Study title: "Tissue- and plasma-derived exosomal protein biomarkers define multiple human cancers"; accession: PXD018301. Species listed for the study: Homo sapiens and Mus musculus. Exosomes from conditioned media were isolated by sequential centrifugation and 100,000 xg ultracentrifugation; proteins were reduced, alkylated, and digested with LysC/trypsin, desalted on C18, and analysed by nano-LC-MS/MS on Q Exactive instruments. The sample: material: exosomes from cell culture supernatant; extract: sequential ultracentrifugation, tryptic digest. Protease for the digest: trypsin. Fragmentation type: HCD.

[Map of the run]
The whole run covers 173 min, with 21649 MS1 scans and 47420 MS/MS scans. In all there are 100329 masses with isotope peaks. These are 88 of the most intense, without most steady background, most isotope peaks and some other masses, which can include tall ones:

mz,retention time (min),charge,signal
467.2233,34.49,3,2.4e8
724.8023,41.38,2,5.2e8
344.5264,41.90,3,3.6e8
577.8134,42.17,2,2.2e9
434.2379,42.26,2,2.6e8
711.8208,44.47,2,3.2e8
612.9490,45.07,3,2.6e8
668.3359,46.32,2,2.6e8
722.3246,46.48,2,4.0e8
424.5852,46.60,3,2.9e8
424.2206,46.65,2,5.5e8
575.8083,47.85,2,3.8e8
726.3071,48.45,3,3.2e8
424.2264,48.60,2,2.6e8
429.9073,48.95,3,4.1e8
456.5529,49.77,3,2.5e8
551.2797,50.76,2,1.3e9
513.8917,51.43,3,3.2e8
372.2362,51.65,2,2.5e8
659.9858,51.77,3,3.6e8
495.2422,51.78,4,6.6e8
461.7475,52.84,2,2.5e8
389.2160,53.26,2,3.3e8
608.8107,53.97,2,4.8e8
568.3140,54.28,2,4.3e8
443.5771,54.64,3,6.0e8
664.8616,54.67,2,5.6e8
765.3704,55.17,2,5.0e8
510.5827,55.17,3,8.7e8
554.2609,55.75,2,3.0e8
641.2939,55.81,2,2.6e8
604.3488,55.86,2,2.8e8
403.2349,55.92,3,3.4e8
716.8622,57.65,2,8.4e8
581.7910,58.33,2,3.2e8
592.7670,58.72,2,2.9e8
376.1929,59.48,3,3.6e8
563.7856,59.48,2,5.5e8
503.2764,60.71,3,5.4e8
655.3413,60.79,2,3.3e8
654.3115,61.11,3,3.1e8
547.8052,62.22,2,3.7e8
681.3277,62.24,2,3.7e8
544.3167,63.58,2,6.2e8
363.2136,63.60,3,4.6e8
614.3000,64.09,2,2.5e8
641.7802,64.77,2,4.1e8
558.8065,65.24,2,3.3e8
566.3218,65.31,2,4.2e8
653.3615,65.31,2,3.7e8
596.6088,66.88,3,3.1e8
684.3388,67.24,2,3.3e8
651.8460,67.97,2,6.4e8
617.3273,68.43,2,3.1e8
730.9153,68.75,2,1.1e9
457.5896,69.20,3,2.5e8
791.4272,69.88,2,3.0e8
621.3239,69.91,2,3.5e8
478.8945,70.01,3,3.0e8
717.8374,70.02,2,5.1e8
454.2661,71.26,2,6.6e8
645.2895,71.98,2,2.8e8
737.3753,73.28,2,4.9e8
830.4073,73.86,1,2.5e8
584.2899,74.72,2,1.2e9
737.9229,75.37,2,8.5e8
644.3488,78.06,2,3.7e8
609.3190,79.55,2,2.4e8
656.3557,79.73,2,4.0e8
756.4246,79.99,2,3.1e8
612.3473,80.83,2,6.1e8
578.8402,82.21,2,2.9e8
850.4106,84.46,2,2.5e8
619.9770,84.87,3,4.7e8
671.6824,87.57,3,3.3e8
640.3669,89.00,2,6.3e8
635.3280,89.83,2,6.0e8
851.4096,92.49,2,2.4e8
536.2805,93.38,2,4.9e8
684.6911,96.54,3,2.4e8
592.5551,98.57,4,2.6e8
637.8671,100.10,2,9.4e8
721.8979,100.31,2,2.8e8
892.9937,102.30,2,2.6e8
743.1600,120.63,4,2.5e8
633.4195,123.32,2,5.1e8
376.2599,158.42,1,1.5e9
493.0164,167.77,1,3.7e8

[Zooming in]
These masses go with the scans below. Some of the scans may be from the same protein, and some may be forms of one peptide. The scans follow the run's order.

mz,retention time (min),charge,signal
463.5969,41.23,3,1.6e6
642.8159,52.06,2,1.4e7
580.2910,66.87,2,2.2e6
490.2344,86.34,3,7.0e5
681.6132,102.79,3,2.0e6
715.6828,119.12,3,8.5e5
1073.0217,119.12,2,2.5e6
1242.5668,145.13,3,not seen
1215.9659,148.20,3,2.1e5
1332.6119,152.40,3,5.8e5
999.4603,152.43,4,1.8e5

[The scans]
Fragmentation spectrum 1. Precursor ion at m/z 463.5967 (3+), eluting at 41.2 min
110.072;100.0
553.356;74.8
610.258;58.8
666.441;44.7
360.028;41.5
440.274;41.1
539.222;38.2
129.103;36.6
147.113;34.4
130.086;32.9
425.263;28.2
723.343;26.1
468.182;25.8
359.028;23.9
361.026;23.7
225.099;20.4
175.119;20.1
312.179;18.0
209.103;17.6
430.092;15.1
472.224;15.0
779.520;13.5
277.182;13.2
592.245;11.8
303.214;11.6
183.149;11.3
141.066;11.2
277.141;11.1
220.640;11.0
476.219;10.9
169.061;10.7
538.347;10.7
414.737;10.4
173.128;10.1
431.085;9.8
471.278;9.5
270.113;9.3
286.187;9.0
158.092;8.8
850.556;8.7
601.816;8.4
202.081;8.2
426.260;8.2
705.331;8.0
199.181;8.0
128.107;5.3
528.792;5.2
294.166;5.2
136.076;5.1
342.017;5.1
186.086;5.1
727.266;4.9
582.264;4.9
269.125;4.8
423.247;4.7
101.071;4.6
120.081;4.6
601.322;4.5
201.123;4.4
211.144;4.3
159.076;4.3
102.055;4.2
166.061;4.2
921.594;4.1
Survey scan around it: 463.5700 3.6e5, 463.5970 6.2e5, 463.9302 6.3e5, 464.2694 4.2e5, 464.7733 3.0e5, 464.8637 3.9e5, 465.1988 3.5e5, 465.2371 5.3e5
Sequences that fit: {"HSNEAALILHRK": 0.99}
Annotated peaks: 147.113: y1; 303.214: y2; 440.274: y3; 220.640: y3^2; 553.356: y4; 277.182: y4^2; 666.441: y5; 779.520: y6; 850.556: y7; 921.594: y8; 225.099: b2; 468.182: b4; 539.222: b5; 270.113: b5^2; 610.258: b6; 723.343: b7; 129.103: y1-18; 130.086: y1-17; 286.187: y2-17; 423.247: y3-17; 592.245: b6-18; 705.331: b7-18; 582.264: a6; 202.081: internal SN; 294.166: internal HR; 102.055: immonium E; 110.072: immonium H

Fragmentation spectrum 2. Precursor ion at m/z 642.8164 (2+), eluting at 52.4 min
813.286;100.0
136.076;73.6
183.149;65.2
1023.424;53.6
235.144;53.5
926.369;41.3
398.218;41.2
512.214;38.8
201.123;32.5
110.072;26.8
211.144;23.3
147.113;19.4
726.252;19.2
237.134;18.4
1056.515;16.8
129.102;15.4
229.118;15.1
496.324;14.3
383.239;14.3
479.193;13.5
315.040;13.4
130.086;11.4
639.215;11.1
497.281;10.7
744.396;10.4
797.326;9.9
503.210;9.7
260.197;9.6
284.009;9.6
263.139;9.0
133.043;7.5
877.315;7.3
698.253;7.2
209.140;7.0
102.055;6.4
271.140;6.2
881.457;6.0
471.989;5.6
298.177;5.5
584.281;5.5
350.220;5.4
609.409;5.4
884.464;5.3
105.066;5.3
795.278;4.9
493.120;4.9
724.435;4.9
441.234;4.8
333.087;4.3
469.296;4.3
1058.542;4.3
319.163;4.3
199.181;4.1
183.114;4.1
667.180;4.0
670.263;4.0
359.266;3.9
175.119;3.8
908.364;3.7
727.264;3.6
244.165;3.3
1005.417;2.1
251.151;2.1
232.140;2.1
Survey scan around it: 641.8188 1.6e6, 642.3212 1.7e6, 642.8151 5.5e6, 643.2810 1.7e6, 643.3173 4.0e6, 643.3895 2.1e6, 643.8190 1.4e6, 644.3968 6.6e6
Sequences that fit: {"LSSPC[+57.0215]EDHLVK": 0.35}
Annotated peaks: 147.113: y1; 359.266: y3; 496.324: y4; 201.123: b2; 926.369: b8; 129.102: y1-18; 130.086: y1-17; 183.114: b2-18; 908.364: b8-18; 102.055: immonium E; 110.072: immonium H; 133.043: immonium C(cam)

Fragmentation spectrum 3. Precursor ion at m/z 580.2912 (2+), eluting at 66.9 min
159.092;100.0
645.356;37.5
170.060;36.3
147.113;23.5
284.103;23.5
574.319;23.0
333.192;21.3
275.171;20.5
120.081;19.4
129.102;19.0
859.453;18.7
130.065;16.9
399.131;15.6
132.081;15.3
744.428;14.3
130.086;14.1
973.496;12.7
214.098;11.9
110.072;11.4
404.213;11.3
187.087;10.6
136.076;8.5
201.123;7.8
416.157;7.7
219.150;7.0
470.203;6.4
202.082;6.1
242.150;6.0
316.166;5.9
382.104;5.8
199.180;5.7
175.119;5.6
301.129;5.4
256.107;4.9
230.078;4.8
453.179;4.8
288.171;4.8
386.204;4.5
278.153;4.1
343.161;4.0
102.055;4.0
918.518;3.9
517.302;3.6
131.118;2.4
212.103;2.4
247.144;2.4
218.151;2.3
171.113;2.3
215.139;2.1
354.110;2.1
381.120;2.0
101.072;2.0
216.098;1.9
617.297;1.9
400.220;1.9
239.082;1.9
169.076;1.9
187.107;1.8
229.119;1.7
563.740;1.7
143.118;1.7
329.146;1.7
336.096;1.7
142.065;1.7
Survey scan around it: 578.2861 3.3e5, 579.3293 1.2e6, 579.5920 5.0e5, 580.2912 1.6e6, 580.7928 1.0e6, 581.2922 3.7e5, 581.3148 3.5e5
Sequences that fit: {"WNDVAGLEGAK": 0.99}
Annotated peaks: 147.113: y1; 218.151: y2; 275.171: y3; 404.213: y4; 517.302: y5; 574.319: y6; 645.356: y7; 744.428: y8; 859.453: y9; 973.496: y10; 301.129: b2; 416.157: b3; 129.102: y1-18; 130.086: y1-17; 201.123: y2-17; 386.204: y4-18; 284.103: b2-17; 399.131: b3-17; 143.118: internal VA-28; 171.113: internal VA; 202.082: internal ND-28; 230.078: internal ND; 242.150: internal AGL; 329.146: internal NDV; 343.161: internal DVAG; 102.055: immonium E; 159.092: immonium W

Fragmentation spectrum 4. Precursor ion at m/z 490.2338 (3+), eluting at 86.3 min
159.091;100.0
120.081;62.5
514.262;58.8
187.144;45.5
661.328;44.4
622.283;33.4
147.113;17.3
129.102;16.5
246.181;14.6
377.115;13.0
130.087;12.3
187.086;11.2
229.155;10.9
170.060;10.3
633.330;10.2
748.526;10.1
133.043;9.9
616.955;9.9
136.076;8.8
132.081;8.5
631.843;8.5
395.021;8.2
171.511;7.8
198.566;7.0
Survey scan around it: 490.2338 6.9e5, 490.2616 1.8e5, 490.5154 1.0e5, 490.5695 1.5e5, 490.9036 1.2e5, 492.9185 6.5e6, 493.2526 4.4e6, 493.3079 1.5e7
Sequences that fit: {"DRLEFWC[+57.0215]TDVK": 0.95}
Annotated peaks: 147.113: y1; 246.181: y2; 622.283: y5; 514.262: b4; 661.328: b5; 129.102: y1-18; 130.087: y1-17; 229.155: y2-17; 633.330: a5; 377.115: internal C[+57.0215]TD; 120.081: immonium F; 133.043: immonium C(cam); 159.091: immonium W

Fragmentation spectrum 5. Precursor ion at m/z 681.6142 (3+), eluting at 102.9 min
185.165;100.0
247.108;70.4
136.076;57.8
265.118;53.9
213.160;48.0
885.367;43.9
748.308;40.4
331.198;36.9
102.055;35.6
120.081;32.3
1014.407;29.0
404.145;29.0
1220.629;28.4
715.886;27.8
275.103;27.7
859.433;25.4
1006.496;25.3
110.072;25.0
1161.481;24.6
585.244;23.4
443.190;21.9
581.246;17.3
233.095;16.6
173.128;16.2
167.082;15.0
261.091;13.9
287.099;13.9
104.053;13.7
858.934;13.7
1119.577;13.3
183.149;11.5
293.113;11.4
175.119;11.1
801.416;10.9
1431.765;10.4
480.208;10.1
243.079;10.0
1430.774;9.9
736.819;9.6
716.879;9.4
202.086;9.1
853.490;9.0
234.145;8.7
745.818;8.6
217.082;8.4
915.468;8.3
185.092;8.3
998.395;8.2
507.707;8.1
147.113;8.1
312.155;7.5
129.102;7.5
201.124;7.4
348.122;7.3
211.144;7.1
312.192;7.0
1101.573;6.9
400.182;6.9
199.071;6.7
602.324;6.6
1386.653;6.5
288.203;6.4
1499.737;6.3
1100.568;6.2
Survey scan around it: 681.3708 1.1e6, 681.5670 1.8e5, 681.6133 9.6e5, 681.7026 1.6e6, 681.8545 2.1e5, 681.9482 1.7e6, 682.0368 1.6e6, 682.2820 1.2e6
Sequences that fit: {"EYEMESLFQ[+0.9840]HYC[+57.0215]YSR": 0.99}
Annotated peaks: 175.119: y1; 585.244: y4; 748.308: y5; 885.367: y6; 443.190: y6^2; 1014.407: y7; 507.707: y7^2; 1161.481: y8; 581.246: y8^2; 745.818: y11^2; 293.113: b2; 736.819: y11-18^2; 275.103: b2-18; 404.145: b3-18; 102.055: a1; 265.118: a2; 173.128: internal SL-28; 199.071: internal ES-18; 201.124: internal SL; 217.082: internal ES; 233.095: internal EM-28; 243.079: internal EM-18; 261.091: internal EM; 348.122: internal MES; 104.053: immonium M; 110.072: immonium H; 120.081: immonium F; 136.076: immonium Y

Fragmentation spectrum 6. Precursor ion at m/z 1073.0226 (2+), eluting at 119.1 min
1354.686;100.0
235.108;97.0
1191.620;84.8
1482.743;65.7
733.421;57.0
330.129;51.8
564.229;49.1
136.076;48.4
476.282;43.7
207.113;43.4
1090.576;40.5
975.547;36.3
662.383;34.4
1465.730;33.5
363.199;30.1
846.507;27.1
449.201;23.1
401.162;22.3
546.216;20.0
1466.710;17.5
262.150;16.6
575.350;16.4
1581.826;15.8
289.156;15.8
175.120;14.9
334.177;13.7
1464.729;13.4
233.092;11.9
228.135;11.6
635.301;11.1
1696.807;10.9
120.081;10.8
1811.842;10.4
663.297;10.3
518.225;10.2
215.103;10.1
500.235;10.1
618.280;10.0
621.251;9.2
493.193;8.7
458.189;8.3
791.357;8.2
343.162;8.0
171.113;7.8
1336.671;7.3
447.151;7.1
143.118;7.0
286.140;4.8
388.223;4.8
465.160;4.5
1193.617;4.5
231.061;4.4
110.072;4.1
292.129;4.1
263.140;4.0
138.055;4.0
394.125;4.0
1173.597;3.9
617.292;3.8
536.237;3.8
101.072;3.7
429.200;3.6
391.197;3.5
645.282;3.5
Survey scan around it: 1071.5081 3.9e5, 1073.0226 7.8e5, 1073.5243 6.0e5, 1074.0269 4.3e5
Sequences that fit: {"YAVDDVQYTDEIASVLTSR": 0.99}
Annotated peaks: 175.120: y1; 262.150: y2; 363.199: y3; 476.282: y4; 575.350: y5; 662.383: y6; 733.421: y7; 846.507: y8; 975.547: y9; 1090.576: y10; 1191.620: y11; 1354.686: y12; 1482.743: y13; 1581.826: y14; 235.108: b2; 334.177: b3; 449.201: b4; 564.229: b5; 663.297: b6; 791.357: b7; 1173.597: y11-18; 1336.671: y12-18; 1464.729: y13-18; 1465.730: y13-17; 546.216: b5-18; 645.282: b6-18; 207.113: a2; 536.237: a5; 635.301: a6; 143.118: internal AV-28; 171.113: internal AV; 215.103: internal VD; 228.135: internal VQ; 231.061: internal DD; 286.140: internal AVD; 292.129: internal QY; 330.129: internal VDD; 343.162: internal DVQ; 391.197: internal VQY; 429.200: internal VDDV; 458.189: internal DDVQ; 101.072: immonium Q; 136.076: immonium Y

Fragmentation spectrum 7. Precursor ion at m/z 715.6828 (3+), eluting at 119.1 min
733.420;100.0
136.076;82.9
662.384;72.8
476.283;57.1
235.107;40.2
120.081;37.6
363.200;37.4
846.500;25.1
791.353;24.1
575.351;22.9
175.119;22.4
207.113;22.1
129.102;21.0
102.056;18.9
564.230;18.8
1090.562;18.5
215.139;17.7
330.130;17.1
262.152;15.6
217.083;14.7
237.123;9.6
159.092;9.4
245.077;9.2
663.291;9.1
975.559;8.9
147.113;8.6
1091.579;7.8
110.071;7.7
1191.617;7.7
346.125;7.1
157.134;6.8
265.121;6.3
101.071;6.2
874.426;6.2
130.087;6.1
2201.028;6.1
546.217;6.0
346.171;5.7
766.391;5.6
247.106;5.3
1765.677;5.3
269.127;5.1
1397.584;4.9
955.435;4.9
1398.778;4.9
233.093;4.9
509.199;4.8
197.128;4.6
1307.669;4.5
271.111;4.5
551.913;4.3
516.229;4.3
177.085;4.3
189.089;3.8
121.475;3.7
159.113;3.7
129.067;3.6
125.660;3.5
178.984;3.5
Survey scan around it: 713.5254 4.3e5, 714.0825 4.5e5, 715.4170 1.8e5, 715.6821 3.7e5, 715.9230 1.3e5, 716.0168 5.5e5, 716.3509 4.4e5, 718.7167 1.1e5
The same neutral mass as scan 6, at another charge and at about the same time. Recurring here: scan 6's y4, y5, y6, y7, y8, y9, y10 and y11.
Sequences that fit: {"YAVDDVQYTDEIASVLTSR": 0.99}
Annotated peaks: 175.119: y1; 262.152: y2; 363.200: y3; 476.283: y4; 575.351: y5; 662.384: y6; 733.420: y7; 846.500: y8; 975.559: y9; 1090.562: y10; 1191.617: y11; 235.107: b2; 564.230: b5; 663.291: b6; 791.353: b7; 346.171: y3-17; 546.217: b5-18; 207.113: a2; 189.089: internal TS; 197.128: internal LT-18; 215.139: internal LT; 217.083: internal TD; 245.077: internal DE; 330.130: internal VDD; 346.125: internal TDE; 101.071: immonium Q; 102.056: immonium E; 136.076: immonium Y

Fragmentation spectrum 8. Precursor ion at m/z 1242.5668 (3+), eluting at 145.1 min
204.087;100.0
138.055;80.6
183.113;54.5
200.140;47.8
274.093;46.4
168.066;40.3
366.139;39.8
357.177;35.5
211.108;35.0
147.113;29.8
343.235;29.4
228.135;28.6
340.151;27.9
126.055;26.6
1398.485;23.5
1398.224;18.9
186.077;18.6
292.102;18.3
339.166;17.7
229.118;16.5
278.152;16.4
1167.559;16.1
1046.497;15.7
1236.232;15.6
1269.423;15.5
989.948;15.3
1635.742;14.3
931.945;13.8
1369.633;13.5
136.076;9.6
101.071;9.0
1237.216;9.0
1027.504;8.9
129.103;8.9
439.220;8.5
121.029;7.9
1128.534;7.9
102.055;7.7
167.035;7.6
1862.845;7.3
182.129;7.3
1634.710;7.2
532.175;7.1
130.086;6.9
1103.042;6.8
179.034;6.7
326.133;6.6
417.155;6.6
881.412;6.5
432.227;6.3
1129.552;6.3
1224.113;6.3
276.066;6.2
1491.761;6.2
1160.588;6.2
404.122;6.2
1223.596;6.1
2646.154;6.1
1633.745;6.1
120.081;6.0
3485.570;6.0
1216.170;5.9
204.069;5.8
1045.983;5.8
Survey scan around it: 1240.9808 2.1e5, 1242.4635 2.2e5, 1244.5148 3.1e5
Sequences that fit: {"QVEVDC[+57.0215]QQC[+57.0215]MLEILDTAGTEQFTAMRDLYMK via the M+2 peak": 0.90}
Annotated peaks: 147.113: y1; 278.152: y2; 1027.504: y8; 1128.534: y9; 1633.745: y13; 881.412: y15^2; 1862.845: y16; 931.945: y16^2; 1045.983: y18^2; 1223.596: y21^2; 1634.710: y27^2; 228.135: b2; 357.177: b3; 129.103: y1-18; 130.086: y1-17; 211.108: b2-17; 339.166: b3-18; 340.151: b3-17; 439.220: b4-17; 101.071: a1; 200.140: a2; 1236.232: prec-17^3; 404.122: internal DC[+57.0215]Q; 417.155: internal C[+57.0215]QQ; 532.175: internal DC[+57.0215]QQ; 102.055: immonium E; 120.081: immonium F; 136.076: immonium Y

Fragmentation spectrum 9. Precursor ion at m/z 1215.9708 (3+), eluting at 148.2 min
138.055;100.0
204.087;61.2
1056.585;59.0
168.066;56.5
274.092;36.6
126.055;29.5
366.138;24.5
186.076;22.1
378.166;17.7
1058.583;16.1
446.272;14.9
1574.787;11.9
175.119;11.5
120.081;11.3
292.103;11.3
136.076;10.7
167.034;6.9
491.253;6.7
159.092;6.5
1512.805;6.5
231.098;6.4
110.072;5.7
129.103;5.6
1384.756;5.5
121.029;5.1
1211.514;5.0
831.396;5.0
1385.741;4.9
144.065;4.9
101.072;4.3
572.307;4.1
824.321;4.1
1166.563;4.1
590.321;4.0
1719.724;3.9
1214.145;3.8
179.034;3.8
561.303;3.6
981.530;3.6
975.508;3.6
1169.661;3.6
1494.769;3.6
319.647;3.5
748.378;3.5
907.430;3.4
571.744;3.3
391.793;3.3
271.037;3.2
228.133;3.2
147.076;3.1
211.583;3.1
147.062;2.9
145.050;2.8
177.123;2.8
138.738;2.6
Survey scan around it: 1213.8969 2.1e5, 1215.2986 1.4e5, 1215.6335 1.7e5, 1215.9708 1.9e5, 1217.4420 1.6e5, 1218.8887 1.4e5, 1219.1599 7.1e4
Sequences that fit: {"TEFLVQMQGVGNNNDGTLVLGATNIPWVLDSAIR via the M+3 peak": 0.70}
Annotated peaks: 175.119: y1; 446.272: y4; 561.303: y5; 1056.585: y9; 1169.661: y10; 1384.756: y12; 1512.805: y14; 231.098: b2; 378.166: b3; 491.253: b4; 590.321: b5; 572.307: b5-18; 831.396: b7-18; 101.072: immonium Q; 120.081: immonium F; 159.092: immonium W

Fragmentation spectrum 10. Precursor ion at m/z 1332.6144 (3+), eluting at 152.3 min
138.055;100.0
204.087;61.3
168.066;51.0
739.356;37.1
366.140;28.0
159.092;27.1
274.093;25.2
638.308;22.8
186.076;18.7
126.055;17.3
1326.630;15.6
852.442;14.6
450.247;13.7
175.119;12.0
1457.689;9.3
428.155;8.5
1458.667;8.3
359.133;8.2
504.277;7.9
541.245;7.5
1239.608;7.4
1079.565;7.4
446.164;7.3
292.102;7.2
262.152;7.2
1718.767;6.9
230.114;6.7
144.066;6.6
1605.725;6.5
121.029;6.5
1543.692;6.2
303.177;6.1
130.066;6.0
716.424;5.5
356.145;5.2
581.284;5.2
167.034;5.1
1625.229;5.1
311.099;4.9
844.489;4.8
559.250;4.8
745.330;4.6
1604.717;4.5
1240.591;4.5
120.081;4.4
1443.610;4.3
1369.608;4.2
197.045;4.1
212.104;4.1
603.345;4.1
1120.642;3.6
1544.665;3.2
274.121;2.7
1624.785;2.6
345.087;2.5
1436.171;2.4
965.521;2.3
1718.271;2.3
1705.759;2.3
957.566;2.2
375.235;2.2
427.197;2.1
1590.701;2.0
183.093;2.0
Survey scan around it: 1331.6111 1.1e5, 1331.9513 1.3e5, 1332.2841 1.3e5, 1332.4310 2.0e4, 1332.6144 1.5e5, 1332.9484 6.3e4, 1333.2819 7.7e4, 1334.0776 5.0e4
Sequences that fit: {"DGWSLWYSEYRFPEELTQ[+0.9840]TFMSC[+57.0215]NLITGMFQR via the M+2 peak": 0.65, "DGWSLWYSEYRFPEELTQTFMSC[+57.0215]NLITGMFQR via the M+3 peak": 0.25}
The extra dalton could be deamidation or an isotope peak.
Annotated peaks, taking the likeliest candidate: 175.119: y1; 303.177: y2; 450.247: y3; 581.284: y4; 638.308: y5; 739.356: y6; 852.442: y7; 965.521: y8; 1079.565: y9; 1239.608: y10; 1326.630: y11; 1457.689: y12; 1604.717: y13; 1705.759: y14; 1543.692: y25^2; 1625.229: y26^2; 1718.271: y27^2; 359.133: b3; 446.164: b4; 559.250: b5; 745.330: b6; 1443.610: b11; 1590.701: b12; 428.155: b4-18; 541.245: b5-18; 1369.608: b22-17^2; 356.145: internal PEE; 120.081: immonium F; 159.092: immonium W; 1605.725: y13+i; 1718.767: y27^2+i

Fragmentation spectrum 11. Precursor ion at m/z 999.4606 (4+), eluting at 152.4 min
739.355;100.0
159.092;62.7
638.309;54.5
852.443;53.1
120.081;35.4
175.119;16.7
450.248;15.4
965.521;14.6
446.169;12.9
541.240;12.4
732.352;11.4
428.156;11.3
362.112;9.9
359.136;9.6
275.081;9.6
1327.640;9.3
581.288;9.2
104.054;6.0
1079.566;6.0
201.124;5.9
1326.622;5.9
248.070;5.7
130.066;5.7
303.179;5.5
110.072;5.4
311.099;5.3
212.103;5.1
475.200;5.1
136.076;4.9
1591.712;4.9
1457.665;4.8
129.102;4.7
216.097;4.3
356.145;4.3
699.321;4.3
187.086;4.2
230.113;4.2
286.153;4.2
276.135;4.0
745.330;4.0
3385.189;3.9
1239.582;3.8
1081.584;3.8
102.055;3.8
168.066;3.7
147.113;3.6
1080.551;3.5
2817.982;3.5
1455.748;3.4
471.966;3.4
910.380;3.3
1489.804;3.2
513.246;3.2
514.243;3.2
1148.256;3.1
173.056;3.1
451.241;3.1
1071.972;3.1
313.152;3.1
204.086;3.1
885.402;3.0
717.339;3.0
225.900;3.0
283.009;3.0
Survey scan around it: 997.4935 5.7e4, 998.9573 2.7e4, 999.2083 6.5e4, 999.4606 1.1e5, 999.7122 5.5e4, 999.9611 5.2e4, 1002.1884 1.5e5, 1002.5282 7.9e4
Sequences that fit: {"DGWSLWYSEYRFPEELTQTFMSC[+57.0215]NLITGMFQR via the M+2 peak": 0.95}
Annotated peaks: 175.119: y1; 303.179: y2; 450.248: y3; 581.288: y4; 638.309: y5; 739.355: y6; 852.443: y7; 965.521: y8; 1079.566: y9; 1239.582: y10; 1326.622: y11; 1457.665: y12; 173.056: b2; 359.136: b3; 446.169: b4; 745.330: b6; 286.153: y2-17; 428.156: b4-18; 541.240: b5-18; 1071.972: b17-17^2; 717.339: a6; 201.124: internal SL; 212.103: internal TQ-18; 230.113: internal TQ; 248.070: internal SC[+57.0215]; 275.081: internal C[+57.0215]N; 276.135: internal FQ; 356.145: internal PEE; 362.112: internal SC[+57.0215]N; 475.200: internal SC[+57.0215]NL; 102.055: immonium E; 104.054: immonium M; 120.081: immonium F; 136.076: immonium Y; 159.092: immonium W

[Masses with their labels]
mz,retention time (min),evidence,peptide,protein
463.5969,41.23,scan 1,HSNEAALILHRK,MAN2A1
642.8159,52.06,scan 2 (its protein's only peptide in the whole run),LSSPC[+57.0215]EDHLVK (only a guess),"Fam135a, if the peptide is right (rests on one peptide)"
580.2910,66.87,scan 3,WNDVAGLEGAK,VPS4A
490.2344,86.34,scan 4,DRLEFWC[+57.0215]TDVK,PSMD13
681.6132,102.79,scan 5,EYEMESLFQ[+0.9840]HYC[+57.0215]YSR,Pepd
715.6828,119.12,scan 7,YAVDDVQYTDEIASVLTSR,Pepd
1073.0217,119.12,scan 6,YAVDDVQYTDEIASVLTSR,Pepd
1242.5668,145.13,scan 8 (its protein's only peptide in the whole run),QVEVDC[+57.0215]QQC[+57.0215]MLEILDTAGTEQFTAMRDLYMK via the M+2 peak,RAP1A (rests on one peptide)
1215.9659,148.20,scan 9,TEFLVQMQGVGNNNDGTLVLGATNIPWVLDSAIR via the M+3 peak (uncertain),"VPS4A, if the peptide is right"
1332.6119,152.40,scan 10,DGWSLWYSEYRFPEELTQ[+0.9840]TFMSC[+57.0215]NLITGMFQR via the M+2 peak (uncertain),EEF1G
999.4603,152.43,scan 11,DGWSLWYSEYRFPEELTQTFMSC[+57.0215]NLITGMFQR via the M+2 peak,EEF1G

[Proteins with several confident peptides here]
- Scans 5, 6 and 7: 2 peptides of Xaa-Pro dipeptidase (Pepd, Q11136, Mus musculus). These scans cover residues 121-139 and 219-233 of its 493 residues.